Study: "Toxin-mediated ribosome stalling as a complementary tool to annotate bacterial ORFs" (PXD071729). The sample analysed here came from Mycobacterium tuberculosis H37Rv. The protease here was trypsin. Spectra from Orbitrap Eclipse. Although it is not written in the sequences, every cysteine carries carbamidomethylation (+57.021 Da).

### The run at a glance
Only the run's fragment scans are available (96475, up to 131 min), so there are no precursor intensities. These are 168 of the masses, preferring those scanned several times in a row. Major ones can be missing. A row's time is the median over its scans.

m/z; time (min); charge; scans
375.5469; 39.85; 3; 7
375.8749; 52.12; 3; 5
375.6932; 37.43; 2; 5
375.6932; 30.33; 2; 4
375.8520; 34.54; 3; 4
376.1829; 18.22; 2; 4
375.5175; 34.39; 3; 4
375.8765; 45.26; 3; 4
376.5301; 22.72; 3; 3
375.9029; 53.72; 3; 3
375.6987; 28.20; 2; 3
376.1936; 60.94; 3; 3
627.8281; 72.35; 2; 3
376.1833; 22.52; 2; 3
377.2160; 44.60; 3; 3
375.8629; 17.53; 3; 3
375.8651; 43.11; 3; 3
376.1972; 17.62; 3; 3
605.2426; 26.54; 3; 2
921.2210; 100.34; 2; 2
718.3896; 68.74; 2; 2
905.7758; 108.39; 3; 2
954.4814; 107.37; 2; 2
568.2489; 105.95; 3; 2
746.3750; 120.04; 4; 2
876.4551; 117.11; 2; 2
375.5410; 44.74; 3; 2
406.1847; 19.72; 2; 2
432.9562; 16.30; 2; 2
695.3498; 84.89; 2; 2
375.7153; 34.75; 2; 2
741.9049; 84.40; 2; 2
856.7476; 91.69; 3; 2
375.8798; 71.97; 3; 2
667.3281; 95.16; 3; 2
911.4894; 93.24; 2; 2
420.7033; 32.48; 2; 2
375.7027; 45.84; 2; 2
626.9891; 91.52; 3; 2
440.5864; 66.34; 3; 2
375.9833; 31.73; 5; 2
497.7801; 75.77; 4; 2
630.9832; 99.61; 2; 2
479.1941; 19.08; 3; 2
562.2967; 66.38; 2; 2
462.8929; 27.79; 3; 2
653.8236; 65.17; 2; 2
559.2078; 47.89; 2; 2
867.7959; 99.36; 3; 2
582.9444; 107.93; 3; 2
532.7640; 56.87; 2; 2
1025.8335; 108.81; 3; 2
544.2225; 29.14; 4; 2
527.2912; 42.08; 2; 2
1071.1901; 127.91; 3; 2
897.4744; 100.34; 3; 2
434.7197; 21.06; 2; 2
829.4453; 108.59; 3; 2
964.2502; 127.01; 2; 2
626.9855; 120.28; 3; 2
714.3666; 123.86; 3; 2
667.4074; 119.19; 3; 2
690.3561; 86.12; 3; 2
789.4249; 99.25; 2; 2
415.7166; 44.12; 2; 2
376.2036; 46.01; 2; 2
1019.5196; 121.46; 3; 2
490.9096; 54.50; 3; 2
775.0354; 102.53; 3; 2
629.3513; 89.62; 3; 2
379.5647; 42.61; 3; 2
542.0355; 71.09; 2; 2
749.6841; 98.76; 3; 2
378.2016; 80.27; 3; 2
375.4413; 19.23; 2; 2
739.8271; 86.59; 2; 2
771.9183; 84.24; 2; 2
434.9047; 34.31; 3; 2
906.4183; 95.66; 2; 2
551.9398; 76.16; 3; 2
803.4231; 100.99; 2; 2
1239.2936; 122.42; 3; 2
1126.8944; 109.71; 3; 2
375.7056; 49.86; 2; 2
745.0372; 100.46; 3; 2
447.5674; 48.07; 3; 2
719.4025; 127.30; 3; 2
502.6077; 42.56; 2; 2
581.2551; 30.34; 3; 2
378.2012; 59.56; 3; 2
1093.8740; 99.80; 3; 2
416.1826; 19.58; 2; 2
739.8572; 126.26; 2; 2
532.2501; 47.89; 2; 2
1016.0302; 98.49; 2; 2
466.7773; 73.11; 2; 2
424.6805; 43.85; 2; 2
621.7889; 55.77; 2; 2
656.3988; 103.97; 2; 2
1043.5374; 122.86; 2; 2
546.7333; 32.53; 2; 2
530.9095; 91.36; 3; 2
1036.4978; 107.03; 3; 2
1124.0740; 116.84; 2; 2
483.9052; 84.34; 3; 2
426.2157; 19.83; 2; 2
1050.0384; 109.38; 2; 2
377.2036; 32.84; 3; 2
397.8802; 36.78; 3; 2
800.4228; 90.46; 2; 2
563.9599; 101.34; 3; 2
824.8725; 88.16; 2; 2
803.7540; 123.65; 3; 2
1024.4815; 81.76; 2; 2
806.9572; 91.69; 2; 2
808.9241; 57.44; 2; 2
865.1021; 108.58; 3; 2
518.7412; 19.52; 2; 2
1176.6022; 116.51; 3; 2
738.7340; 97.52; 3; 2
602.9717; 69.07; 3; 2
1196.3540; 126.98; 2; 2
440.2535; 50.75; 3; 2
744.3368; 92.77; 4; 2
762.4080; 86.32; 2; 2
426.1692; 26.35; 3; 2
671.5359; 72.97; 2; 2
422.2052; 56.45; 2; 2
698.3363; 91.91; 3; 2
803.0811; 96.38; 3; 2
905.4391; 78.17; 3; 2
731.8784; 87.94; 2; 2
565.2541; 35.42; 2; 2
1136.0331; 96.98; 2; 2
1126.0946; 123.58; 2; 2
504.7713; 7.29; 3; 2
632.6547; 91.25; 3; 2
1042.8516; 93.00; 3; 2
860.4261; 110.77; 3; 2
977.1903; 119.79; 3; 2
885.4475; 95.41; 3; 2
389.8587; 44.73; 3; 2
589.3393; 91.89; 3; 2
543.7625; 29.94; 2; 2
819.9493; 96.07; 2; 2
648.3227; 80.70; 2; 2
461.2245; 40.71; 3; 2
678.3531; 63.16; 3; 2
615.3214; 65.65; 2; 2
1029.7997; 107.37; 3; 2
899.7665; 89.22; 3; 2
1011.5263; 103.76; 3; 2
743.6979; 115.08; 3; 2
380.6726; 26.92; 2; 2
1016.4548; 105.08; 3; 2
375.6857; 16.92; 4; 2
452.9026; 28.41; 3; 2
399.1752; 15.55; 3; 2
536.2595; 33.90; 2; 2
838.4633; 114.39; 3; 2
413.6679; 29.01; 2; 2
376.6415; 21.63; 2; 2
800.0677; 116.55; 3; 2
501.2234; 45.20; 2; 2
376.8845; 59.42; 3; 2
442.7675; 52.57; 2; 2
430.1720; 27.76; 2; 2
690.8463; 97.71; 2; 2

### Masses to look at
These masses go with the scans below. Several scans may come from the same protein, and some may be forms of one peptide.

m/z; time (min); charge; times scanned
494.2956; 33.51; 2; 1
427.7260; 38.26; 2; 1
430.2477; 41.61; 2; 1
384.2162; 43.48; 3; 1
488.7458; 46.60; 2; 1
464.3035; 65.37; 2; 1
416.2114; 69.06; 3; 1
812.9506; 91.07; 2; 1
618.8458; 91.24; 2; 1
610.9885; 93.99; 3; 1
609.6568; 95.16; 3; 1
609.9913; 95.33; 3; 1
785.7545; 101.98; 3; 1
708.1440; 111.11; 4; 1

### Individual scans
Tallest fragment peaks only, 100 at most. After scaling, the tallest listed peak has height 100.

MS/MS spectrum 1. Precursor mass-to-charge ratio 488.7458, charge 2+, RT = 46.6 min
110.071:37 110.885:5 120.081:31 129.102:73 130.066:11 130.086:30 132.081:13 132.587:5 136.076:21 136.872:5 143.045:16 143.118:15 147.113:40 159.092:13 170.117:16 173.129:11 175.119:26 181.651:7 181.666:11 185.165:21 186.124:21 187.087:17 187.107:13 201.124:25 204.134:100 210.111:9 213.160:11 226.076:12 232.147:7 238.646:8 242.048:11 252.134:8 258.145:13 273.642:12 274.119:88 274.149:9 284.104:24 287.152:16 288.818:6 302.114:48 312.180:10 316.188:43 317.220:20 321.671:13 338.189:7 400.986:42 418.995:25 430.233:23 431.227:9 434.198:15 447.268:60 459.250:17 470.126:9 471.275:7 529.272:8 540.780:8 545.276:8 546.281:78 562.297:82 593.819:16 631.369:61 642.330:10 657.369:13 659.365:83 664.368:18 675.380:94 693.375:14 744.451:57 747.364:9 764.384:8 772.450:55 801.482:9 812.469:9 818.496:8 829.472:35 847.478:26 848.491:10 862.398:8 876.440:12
Putative IDs:
  DWLDSGRK (confidence 90%)
Source protein: Probable adenylyltransferase/sulfurtransferase MoeZ (moeZ, P9WMN7)
Ion assignments: y6 at 675.380 | a2 at 274.119 | y5 at 562.297 | y1-H2O at 129.102 | y4 at 447.268 | b2 at 302.114 | y1 at 147.113 | y1-NH3 at 130.086 | b2-H2O at 284.104 | y6-H2O at 657.369 | imm W at 159.092 | y6 2+ at 338.189
Likely also present: FRQNLLGK [z=2] - y2 at 204.134 | y3 at 317.220 | b4 at 546.281 | b5 at 659.365 | b6 at 772.450 | b7 at 829.472

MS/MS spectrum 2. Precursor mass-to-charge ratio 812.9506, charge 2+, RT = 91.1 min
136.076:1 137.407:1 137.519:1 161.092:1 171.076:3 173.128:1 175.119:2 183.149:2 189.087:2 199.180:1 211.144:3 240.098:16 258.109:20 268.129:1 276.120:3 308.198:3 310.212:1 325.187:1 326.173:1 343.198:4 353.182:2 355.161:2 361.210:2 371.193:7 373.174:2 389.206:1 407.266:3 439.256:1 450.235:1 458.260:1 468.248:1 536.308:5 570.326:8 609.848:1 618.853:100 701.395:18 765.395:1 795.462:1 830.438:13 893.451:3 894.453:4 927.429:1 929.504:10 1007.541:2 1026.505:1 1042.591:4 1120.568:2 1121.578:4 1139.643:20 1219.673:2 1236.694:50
Putative IDs:
  STSLPPLVEPASALSR (confidence 99%)
Source protein: Probable adenylyltransferase/sulfurtransferase MoeZ (moeZ, P9WMN7)
Ion assignments: y12 2+ at 618.853 | y12 at 1236.694 | b3-H2O at 258.109 | y11 at 1139.643 | y7 at 701.395 | y8 at 830.438 | y9 at 929.504 | y11 2+ at 570.326 | b4-H2O at 371.193 | internal-PPLVE at 536.308 | y10 at 1042.591 | internal-ASAL at 343.198 | b3 at 276.120 | internal-PPLV at 407.266 | internal-LPP at 308.198 | internal-LP at 211.144 | b2-H2O at 171.076 | a4 at 361.210 | b2 at 189.087 | y1 at 175.119 | internal-LP-CO at 183.149 | y12-NH3 at 1219.673 | internal-PLVE at 439.256 | b5-H2O at 468.248 | internal-PLV at 310.212 | b8 at 795.462 | b4 at 389.206 | y12-H2O 2+ at 609.848 | a2 at 161.092 | internal-VEP at 326.173

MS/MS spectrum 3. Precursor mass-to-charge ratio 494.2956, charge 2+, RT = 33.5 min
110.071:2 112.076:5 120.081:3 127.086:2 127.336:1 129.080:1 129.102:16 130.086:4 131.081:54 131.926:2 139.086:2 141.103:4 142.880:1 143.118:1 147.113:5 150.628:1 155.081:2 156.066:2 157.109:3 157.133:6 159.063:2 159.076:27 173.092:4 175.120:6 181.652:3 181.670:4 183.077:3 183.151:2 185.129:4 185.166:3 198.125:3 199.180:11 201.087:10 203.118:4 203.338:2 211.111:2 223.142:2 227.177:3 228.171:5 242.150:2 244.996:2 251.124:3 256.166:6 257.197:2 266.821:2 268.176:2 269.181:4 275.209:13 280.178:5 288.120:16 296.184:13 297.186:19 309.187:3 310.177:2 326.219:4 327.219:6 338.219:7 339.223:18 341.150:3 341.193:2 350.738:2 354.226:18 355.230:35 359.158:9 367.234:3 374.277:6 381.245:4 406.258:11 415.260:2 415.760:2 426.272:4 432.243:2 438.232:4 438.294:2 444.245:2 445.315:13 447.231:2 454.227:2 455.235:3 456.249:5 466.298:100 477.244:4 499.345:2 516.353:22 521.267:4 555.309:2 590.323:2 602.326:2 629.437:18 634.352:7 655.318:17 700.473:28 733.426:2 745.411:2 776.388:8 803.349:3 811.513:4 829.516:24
Putative IDs:
  SAEALAAVKK (confidence 99%)
Source protein: Probable adenylyltransferase/sulfurtransferase MoeZ (moeZ, P9WMN7)
Ion assignments: a2 at 131.081 | y7 at 700.473 | b2 at 159.076 | y8 at 829.516 | y5 at 516.353 | y6 at 629.437 | y1-H2O at 129.102 | b3 at 288.120 | y2 at 275.209 | y4 at 445.315 | y8-H2O 2+ at 406.258 | b4 at 359.158 | internal-ALA at 256.166 | y3 at 374.277 | y1 at 147.113 | y1-NH3 at 130.086 | y8-H2O at 811.513 | b4-H2O at 341.150 | b5-H2O at 454.227 | y2-H2O at 257.197 | y8 2+ at 415.260 | internal-AAV at 242.150 | y7 2+ at 350.738

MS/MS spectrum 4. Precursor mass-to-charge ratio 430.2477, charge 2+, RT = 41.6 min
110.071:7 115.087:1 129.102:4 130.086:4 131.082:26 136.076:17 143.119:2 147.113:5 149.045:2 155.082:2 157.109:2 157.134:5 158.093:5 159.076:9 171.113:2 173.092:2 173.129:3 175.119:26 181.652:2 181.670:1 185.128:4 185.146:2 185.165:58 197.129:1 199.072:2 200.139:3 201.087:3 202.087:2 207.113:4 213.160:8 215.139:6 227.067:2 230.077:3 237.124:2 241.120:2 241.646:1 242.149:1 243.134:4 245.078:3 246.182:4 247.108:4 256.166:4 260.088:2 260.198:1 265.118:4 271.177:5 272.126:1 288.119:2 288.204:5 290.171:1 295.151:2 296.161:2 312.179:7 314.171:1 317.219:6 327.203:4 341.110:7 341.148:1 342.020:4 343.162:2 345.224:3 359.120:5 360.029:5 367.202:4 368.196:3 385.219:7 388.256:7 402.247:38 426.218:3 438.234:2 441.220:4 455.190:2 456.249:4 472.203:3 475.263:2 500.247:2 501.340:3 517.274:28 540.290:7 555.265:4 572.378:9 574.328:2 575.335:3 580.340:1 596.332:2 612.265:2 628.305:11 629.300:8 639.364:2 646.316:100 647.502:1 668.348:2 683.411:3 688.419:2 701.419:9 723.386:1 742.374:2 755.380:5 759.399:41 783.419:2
Compared with scan 3, the neutral mass is about 128.10 Da lighter. Shared peaks include scan 3's b2, b3 and y1. Moved by the same mass: that scan's y3 to 246.182 (y2 here), y4 to 317.219 (y3 here), y5 to 388.256 (y4 here), y6 to 501.340 (y5 here), y7 to 572.378 (y6 here).
Putative IDs:
  SAEALAAVK (confidence 90%)
Source protein: Probable adenylyltransferase/sulfurtransferase MoeZ (moeZ, P9WMN7)
Ion assignments: a2 at 131.082 | b2 at 159.076 | y6 at 572.378 | y7 at 701.419 | y4 at 388.256 | y3 at 317.219 | y1 at 147.113 | y2 at 246.182 | y1-H2O at 129.102 | y1-NH3 at 130.086 | y5 at 501.340 | y7-H2O at 683.411 | b3 at 288.119 | b4-H2O at 341.148
Likely also present: VLEDNLR [z=2] - y1 at 175.119 | b2 at 213.160 | y2 at 288.204 | y3 at 402.247 | y4 at 517.274 | y5 at 646.316 | y6 at 759.399

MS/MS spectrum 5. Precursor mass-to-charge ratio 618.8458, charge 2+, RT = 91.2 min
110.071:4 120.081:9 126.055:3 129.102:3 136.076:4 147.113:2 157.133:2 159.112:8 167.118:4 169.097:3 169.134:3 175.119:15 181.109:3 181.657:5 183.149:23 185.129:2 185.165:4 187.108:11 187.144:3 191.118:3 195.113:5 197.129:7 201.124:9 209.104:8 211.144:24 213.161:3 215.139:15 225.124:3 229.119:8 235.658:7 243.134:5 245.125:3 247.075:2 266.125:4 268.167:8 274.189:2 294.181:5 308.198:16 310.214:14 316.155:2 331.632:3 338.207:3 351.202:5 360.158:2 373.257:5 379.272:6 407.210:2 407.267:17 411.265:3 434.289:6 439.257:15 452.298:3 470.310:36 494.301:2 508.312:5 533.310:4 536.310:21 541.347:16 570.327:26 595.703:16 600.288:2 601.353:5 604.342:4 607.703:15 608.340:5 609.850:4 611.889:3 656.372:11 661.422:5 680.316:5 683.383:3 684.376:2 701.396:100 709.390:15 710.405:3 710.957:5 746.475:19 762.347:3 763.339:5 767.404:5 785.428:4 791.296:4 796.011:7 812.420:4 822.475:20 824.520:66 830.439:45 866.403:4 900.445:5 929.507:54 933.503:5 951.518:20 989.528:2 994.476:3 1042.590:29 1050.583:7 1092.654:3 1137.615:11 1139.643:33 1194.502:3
Against scan 2, the neutral mass is about 388.21 Da lighter. Shared peaks include that scan's y1, y7, y8, y9, y10, y11 and y11 2+.
Putative IDs:
  PPLVEPASALSR (confidence 90%)
Source protein: Probable adenylyltransferase/sulfurtransferase MoeZ (moeZ, P9WMN7)
Ion assignments: y7 at 701.396 | y9 at 929.507 | y8 at 830.439 | y11 at 1139.643 | y10 at 1042.590 | y11 2+ at 570.327 | b5 at 536.310 | b4 at 407.267 | b3 at 308.198 | y1 at 175.119 | internal-PLVE at 439.257 | internal-PLV at 310.214 | a4 at 379.272 | y7 2+ at 351.202 | b2 at 195.113 | a5 at 508.312 | y6 at 604.342 | a2 at 167.118 | y5 at 533.310 | precursor-H2O 2+ at 609.850 | y2-NH3 at 245.125 | y7-H2O at 683.383 | y7-NH3 at 684.376 | y8-NH3 2+ at 407.210

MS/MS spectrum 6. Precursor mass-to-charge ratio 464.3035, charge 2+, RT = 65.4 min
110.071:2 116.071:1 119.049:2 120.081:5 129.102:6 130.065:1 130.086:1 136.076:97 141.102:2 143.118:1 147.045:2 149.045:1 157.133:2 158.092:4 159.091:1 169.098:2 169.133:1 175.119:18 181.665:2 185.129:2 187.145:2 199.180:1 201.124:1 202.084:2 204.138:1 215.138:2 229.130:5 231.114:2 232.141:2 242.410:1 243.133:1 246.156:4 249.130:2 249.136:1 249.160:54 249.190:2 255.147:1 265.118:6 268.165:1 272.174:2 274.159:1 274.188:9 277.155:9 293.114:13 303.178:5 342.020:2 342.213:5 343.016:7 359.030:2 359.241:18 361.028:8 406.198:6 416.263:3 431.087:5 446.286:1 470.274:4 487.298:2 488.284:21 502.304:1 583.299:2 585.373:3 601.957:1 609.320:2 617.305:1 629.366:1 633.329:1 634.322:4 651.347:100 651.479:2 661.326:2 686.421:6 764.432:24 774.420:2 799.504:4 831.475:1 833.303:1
Putative IDs:
  KLALIDVR (confidence 90%)
Source protein: Probable adenylyltransferase/sulfurtransferase MoeZ (moeZ, P9WMN7)
Ion assignments: y1 at 175.119 | y2 at 274.188 | y6 at 686.421 | y1-NH3 at 158.092 | y7 at 799.504 | y4 at 502.304
Likely also present: YLYEIAR [z=2] - y2 at 246.156 | b2 at 277.155 | y3 at 359.241 | y4 at 488.284 | y5 at 651.347 | y6 at 764.432

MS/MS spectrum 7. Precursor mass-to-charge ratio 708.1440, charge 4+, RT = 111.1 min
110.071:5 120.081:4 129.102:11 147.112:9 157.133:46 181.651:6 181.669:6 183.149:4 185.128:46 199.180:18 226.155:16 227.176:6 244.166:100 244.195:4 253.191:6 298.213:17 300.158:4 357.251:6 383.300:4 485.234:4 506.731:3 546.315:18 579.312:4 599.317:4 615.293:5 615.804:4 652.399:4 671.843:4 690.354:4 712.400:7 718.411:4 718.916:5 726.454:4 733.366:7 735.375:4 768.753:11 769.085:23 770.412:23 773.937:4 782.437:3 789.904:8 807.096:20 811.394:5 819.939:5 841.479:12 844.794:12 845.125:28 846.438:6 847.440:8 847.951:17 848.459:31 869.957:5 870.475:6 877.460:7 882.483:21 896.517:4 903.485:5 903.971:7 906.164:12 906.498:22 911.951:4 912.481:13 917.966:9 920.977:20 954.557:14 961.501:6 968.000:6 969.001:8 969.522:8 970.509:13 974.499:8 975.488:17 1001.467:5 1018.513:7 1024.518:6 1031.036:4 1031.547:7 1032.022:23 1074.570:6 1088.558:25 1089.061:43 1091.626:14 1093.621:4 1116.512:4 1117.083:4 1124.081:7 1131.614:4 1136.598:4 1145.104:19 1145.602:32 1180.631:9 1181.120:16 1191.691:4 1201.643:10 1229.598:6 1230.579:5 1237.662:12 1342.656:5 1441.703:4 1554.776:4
Putative IDs:
  LALIDVRDPVEW[+3.9949]DIVHIDGAQLIPK (confidence 80%)
  something unlisted (confidence 20%)
Source protein: Probable adenylyltransferase/sulfurtransferase MoeZ (moeZ, P9WMN7), if the peptide is right
Ion assignments: y2 at 244.166 | b2 at 185.128 | a2 at 157.133 | y22 3+ iso1 at 845.125 | y20 3+ iso1 at 769.085 | y24 3+ iso1 at 906.498 | y23 3+ at 882.483 | y21 3+ at 807.096 | y10 2+ at 546.315 | b3 at 298.213 | y2-H2O at 226.155 | y10 at 1091.626 | y9 at 954.557 | y8 at 841.479 | y24 3+ at 906.164 | y22 3+ at 844.794 | y20 3+ at 768.753 | y1-H2O at 129.102 | y1 at 147.112 | b21 2+ at 1180.631 | y3 at 357.251 | imm H at 110.071 | b8 at 896.517 | y12 2+ at 652.399 | y7 at 726.454

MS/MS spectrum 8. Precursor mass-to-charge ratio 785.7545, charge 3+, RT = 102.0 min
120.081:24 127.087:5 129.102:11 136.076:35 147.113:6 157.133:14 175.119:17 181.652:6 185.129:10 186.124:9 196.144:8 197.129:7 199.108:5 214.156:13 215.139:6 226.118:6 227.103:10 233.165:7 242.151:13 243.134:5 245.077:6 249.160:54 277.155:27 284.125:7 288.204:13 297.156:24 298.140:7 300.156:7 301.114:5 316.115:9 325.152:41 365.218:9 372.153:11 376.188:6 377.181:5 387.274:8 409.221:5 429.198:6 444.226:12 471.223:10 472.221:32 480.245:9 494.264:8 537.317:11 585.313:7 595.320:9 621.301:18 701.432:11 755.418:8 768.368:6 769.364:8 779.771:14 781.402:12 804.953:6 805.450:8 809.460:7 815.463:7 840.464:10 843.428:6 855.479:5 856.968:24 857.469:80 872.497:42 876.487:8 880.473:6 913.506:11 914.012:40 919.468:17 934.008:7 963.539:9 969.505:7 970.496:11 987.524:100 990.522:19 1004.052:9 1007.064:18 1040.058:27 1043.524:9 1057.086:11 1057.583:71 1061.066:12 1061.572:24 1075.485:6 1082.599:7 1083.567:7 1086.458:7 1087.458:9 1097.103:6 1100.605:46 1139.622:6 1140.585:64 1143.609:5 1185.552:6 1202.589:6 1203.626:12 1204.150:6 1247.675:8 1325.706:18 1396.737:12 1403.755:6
Putative IDs:
  YLVNDAAVLAGKPYVWGSIYR (confidence 99%)
Source protein: Probable adenylyltransferase/sulfurtransferase MoeZ (moeZ, P9WMN7)
Ion assignments: y9 at 1140.585 | a2 at 249.160 | imm Y at 136.076 | b2 at 277.155 | y19 2+ at 1040.058 | y18 2+ at 990.522 | y11 at 1325.706 | y1 at 175.119 | internal-AAV at 242.151 | y12 at 1396.737 | y6 at 781.402 | internal-WGSI at 444.226 | internal-NDAA at 372.153 | y15 2+ at 840.464 | y5 at 595.320 | y8 at 1043.524 | y13 2+ at 755.418 | y14 2+ iso1 at 805.450 | y7 at 880.473 | y14 2+ at 804.953 | internal-NDA at 301.114

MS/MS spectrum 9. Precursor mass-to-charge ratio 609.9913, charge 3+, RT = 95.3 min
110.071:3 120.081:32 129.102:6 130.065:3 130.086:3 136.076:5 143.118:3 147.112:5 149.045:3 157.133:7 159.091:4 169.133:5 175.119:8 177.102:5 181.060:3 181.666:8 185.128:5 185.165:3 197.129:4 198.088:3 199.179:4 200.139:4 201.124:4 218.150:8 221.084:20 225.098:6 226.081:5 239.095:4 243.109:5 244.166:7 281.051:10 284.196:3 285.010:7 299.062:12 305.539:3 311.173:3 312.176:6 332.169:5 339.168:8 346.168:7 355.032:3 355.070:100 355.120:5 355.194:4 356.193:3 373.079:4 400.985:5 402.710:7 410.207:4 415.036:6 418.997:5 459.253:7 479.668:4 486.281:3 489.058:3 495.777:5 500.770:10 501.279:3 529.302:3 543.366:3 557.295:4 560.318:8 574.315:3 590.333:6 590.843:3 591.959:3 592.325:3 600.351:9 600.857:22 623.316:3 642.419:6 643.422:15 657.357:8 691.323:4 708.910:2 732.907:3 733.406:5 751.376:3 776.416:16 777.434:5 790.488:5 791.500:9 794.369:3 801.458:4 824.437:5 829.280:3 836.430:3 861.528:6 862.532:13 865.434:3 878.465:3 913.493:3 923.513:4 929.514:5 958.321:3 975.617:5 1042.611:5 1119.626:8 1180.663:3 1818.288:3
Putative IDs:
  AGFSDAVHLQGGIVAWAK selected as M+1 (confidence 99%)
Source protein: Probable adenylyltransferase/sulfurtransferase MoeZ (moeZ, P9WMN7)
Ion assignments: imm F at 120.081 | y15 2+ at 776.416 | y2 at 218.150 | y1-H2O at 129.102 | y11 2+ at 590.333 | y1 at 147.112 | y9 at 929.514 | y10 at 1042.611 | y14 2+ iso1 at 733.406 | y2-H2O at 200.139 | y2-NH3 at 201.124 | y8 at 801.458 | imm W at 159.091 | imm H at 110.071 | y17 2+ at 878.465 | y14 2+ at 732.907 | y1-NH3 at 130.086

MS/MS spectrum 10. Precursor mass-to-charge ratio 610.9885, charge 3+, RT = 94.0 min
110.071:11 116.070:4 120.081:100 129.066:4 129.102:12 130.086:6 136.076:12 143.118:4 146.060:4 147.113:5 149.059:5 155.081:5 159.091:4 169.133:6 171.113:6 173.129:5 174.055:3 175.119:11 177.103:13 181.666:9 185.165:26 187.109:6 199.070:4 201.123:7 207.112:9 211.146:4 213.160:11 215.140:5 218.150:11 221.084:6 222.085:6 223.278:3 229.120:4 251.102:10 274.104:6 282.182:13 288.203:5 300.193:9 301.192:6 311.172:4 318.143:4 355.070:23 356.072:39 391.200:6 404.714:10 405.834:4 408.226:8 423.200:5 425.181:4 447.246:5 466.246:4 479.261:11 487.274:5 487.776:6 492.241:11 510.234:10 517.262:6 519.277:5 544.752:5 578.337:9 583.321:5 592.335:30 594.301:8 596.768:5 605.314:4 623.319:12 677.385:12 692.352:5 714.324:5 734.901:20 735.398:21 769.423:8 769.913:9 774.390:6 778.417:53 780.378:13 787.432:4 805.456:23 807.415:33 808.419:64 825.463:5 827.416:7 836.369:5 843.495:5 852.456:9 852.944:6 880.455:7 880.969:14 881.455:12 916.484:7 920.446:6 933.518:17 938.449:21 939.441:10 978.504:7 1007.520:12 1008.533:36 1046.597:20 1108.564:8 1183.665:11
Putative IDs:
  AGFSDAVHLQGGIVAW[+3.9949]AK (confidence 90%)
Source protein: Probable adenylyltransferase/sulfurtransferase MoeZ (moeZ, P9WMN7)
Ion assignments: imm F at 120.081 | y15 2+ at 778.417 | b16 2+ at 807.415 | y11 2+ at 592.335 | y8 at 805.456 | y14 2+ iso1 at 735.398 | y14 2+ at 734.901 | y10 at 1046.597 | y9 at 933.518 | y1-H2O at 129.102 | y13 2+ at 677.385 | y11 at 1183.665 | imm H at 110.071 | y2 at 218.150 | y4 at 479.261 | y15-NH3 2+ at 769.913 | y5 at 578.337 | y3 at 408.226 | y17 2+ at 880.455 | y2-NH3 at 201.123 | y9-NH3 at 916.484 | y1-NH3 at 130.086 | y3-NH3 at 391.200 | internal-SDA at 274.104 | y1 at 147.113 | internal-DAVH at 423.200 | y15 3+ at 519.277 | precursor-NH3 3+ at 605.314 | imm W at 159.091 | b2 at 129.066

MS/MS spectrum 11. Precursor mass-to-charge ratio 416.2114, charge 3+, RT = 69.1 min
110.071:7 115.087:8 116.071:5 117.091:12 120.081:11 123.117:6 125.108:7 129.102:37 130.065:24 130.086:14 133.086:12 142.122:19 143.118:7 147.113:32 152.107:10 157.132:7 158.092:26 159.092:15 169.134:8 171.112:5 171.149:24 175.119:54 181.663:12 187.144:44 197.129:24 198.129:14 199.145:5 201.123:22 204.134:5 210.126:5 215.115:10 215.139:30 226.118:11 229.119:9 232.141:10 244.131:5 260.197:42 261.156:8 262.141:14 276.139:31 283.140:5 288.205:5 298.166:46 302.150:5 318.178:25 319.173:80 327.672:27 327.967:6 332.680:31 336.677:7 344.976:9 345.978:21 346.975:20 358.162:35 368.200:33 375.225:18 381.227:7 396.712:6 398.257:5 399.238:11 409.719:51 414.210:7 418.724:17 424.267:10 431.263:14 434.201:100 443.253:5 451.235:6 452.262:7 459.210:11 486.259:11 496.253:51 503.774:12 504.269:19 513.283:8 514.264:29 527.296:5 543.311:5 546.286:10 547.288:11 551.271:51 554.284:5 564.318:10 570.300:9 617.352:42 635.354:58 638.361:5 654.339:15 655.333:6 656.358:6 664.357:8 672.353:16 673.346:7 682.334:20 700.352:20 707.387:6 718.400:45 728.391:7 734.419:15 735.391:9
Putative IDs:
  ELRDWLDSGR (confidence 99%)
Source protein: Probable adenylyltransferase/sulfurtransferase MoeZ (moeZ, P9WMN7)
Ion assignments: y4 at 434.201 | y3 at 319.173 | y1 at 175.119 | b4-H2O at 496.253 | a2 at 215.139 | b4 at 514.264 | y1-NH3 at 158.092 | b5-H2O at 682.334 | b5 at 700.352 | a5 at 672.353 | imm W at 159.092 | y5 at 547.288 | b3 at 399.238 | y2-NH3 at 215.115 | y2 at 232.141 | b3-H2O at 381.227 | y3-NH3 at 302.150
Likely also present: RQEHLATLGLDLGNK [z=4] - y1 at 147.113 | y2 at 261.156 | y3 at 318.178 | b3 at 414.210 | y4 at 431.263 | b4 at 551.271 | b5 at 664.357 | b6 at 735.391

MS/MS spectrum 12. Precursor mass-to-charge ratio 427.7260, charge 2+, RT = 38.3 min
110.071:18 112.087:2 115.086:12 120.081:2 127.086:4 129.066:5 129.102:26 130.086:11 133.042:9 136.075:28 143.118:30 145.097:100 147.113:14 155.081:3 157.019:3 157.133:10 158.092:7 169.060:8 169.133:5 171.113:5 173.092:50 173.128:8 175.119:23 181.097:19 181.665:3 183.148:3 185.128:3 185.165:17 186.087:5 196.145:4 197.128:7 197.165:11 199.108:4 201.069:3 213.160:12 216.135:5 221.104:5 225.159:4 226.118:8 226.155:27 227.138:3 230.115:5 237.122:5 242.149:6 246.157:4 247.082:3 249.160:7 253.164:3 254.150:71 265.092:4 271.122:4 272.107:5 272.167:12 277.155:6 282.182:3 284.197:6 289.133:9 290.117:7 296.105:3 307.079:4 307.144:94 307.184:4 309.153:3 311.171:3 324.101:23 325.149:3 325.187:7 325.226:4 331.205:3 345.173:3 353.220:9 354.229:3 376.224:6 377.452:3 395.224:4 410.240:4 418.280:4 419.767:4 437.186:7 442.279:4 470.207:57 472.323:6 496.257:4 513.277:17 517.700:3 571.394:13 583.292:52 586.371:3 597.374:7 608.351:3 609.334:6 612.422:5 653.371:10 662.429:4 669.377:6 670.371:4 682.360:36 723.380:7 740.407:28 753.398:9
Putative IDs:
  TAVLYCK (confidence 99%)
Source protein: Probable adenylyltransferase/sulfurtransferase MoeZ (moeZ, P9WMN7)
Ion assignments: a2 at 145.097 | y2 at 307.144 | b3-H2O at 254.150 | y3 at 470.207 | y4 at 583.292 | b2 at 173.092 | y5 at 682.360 | internal-AV-CO at 143.118 | imm Y at 136.075 | y1-H2O at 129.102 | internal-YC at 324.101 | internal-VL-CO at 185.165 | y1 at 147.113 | internal-VL at 213.160 | y1-NH3 at 130.086 | imm C(cam) at 133.042 | y6 at 753.398 | y2-H2O at 289.133 | internal-LY-CO at 249.160 | internal-LYC at 437.186 | y2-NH3 at 290.117 | internal-LY at 277.155 | internal-AVL at 284.197 | internal-VLY at 376.224 | internal-AV at 171.113 | b2-H2O at 155.081 | internal-YC-CO at 296.105

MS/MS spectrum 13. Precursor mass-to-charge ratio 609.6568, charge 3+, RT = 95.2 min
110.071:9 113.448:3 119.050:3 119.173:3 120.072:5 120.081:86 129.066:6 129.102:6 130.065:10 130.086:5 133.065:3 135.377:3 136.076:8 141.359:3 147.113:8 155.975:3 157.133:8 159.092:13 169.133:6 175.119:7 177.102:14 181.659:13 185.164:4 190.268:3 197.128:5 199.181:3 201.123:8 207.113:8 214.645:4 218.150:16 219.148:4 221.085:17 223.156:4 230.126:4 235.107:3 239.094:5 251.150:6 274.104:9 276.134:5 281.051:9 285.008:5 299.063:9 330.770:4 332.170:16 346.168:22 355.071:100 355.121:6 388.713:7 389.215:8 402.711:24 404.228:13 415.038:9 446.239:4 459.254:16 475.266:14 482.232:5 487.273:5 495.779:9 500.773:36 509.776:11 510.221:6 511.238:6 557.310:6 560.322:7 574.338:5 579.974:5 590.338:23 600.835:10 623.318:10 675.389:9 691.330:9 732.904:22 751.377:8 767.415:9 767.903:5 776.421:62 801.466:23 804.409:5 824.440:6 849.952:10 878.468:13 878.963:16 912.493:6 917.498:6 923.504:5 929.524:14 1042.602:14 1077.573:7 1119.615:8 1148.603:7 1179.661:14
Relative to scan 10, this peptide measures about 4.00 Da lighter. The peaks in common include scan 10's b2, y1 and y2. Moved by the same mass: that scan's y3 to 404.228, y4 to 475.266, y5 to 574.338, y8 to 801.466, y9 to 929.524.
Putative IDs:
  AGFSDAVHLQGGIVAWAK (confidence 99%)
Source protein: Probable adenylyltransferase/sulfurtransferase MoeZ (moeZ, P9WMN7)
Ion assignments: imm F at 120.081 | y15 2+ at 776.421 | y11 2+ at 590.338 | y8 at 801.466 | y14 2+ at 732.904 | y2 at 218.150 | y17 2+ iso1 at 878.963 | y4 at 475.266 | y9 at 929.524 | y11 at 1179.661 | y10 at 1042.602 | imm W at 159.092 | y17 2+ at 878.468 | y3 at 404.228 | y16 2+ at 849.952 | internal-SDA at 274.104 | imm H at 110.071 | y15-H2O 2+ at 767.415 | y13 2+ at 675.389 | y1 at 147.113 | y2-NH3 at 201.123 | internal-FS-CO at 207.113 | y9-NH3 at 912.493 | internal-HL at 251.150 | b2 at 129.066 | y5-NH3 at 557.310 | y1-H2O at 129.102 | y5 at 574.338 | b3 at 276.134 | y15-NH3 2+ at 767.903 | y1-NH3 at 130.086 | internal-HL-CO at 223.156 | internal-FS at 235.107

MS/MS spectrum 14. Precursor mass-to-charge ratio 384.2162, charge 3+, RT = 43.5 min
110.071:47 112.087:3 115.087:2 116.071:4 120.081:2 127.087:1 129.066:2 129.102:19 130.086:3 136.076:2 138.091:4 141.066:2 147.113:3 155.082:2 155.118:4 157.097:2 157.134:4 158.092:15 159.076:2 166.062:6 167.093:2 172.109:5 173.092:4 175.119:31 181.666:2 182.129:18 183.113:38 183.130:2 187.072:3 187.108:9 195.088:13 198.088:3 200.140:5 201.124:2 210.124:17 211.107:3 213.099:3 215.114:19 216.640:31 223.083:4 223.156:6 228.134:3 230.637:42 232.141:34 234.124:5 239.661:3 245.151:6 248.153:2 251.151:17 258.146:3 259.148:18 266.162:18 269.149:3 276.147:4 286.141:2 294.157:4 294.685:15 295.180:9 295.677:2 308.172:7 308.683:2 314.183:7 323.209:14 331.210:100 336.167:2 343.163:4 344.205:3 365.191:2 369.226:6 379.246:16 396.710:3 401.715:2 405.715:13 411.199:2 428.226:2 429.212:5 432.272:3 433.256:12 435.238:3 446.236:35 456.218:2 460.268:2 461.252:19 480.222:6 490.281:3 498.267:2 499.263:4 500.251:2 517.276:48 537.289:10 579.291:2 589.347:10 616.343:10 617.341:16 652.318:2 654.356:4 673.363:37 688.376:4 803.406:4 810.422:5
Putative IDs:
  QVIHGVADVGR (confidence 99%)
Source protein: Probable adenylyltransferase/sulfurtransferase MoeZ (moeZ, P9WMN7)
Ion assignments: y3 at 331.210 | y5 at 517.276 | imm H at 110.071 | b4-H2O 2+ at 230.637 | y7 at 673.363 | y4 at 446.236 | y2 at 232.141 | y1 at 175.119 | y2-NH3 at 215.114 | b4-NH3 at 461.252 | internal-GV-CO at 129.102 | b5-H2O 2+ at 259.148 | internal-IH at 251.151 | b2-H2O at 210.124 | b6-NH3 at 617.341 | y1-NH3 at 158.092 | b3-H2O at 323.209 | y8 2+ at 405.715 | internal-HG at 195.088 | y6 at 616.343 | y3-NH3 at 314.183 | internal-IHG at 308.172 | internal-IH-CO at 223.156 | a2 at 200.140 | y8 at 810.422 | y4-NH3 at 429.212 | b8-NH3 at 803.406 | b7-NH3 at 688.376 | internal-HGV at 294.157 | internal-GVAD at 343.163 | y5-H2O at 499.263 | internal-AD at 187.072 | y8-H2O 2+ at 396.710 | imm R-NH3 at 112.087 | b2-NH3 at 211.107 | b2 at 228.134 | b4-H2O at 460.268 | y5-NH3 at 500.251 | internal-HG-CO at 167.093 | b6-H2O 2+ at 308.683 | internal-HGVA at 365.191 | internal-GV at 157.097 | y4-H2O at 428.226 | internal-AD-CO at 159.076 | b8-H2O 2+ at 401.715 | internal-VAD at 286.141

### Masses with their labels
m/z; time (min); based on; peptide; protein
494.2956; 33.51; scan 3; SAEALAAVKK; moeZ
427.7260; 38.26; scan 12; TAVLYCK; moeZ
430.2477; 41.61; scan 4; SAEALAAVK; moeZ
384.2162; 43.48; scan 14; QVIHGVADVGR; moeZ
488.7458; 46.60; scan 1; DWLDSGRK; moeZ
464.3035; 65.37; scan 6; KLALIDVR; moeZ
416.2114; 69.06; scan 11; ELRDWLDSGR; moeZ
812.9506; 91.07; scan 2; STSLPPLVEPASALSR; moeZ
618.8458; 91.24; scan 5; PPLVEPASALSR; moeZ
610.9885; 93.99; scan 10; AGFSDAVHLQGGIVAW[+3.9949]AK; moeZ
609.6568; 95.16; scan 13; AGFSDAVHLQGGIVAWAK; moeZ
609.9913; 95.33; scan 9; AGFSDAVHLQGGIVAWAK selected as M+1; moeZ
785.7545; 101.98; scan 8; YLVNDAAVLAGKPYVWGSIYR; moeZ
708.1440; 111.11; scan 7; LALIDVRDPVEW[+3.9949]DIVHIDGAQLIPK (uncertain); moeZ, if the peptide is right

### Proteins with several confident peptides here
- Scans 1, 2, 3, 4, 5, 6, 8, 9, 10, 11, 12, 13 and 14: 11 peptides of Probable adenylyltransferase/sulfurtransferase MoeZ (moeZ, P9WMN7). These scans cover residues 2-17, 85-95, 147-167, 293-310, 345-351 and 356-383 of its 392 residues. Scan 7 may belong here too.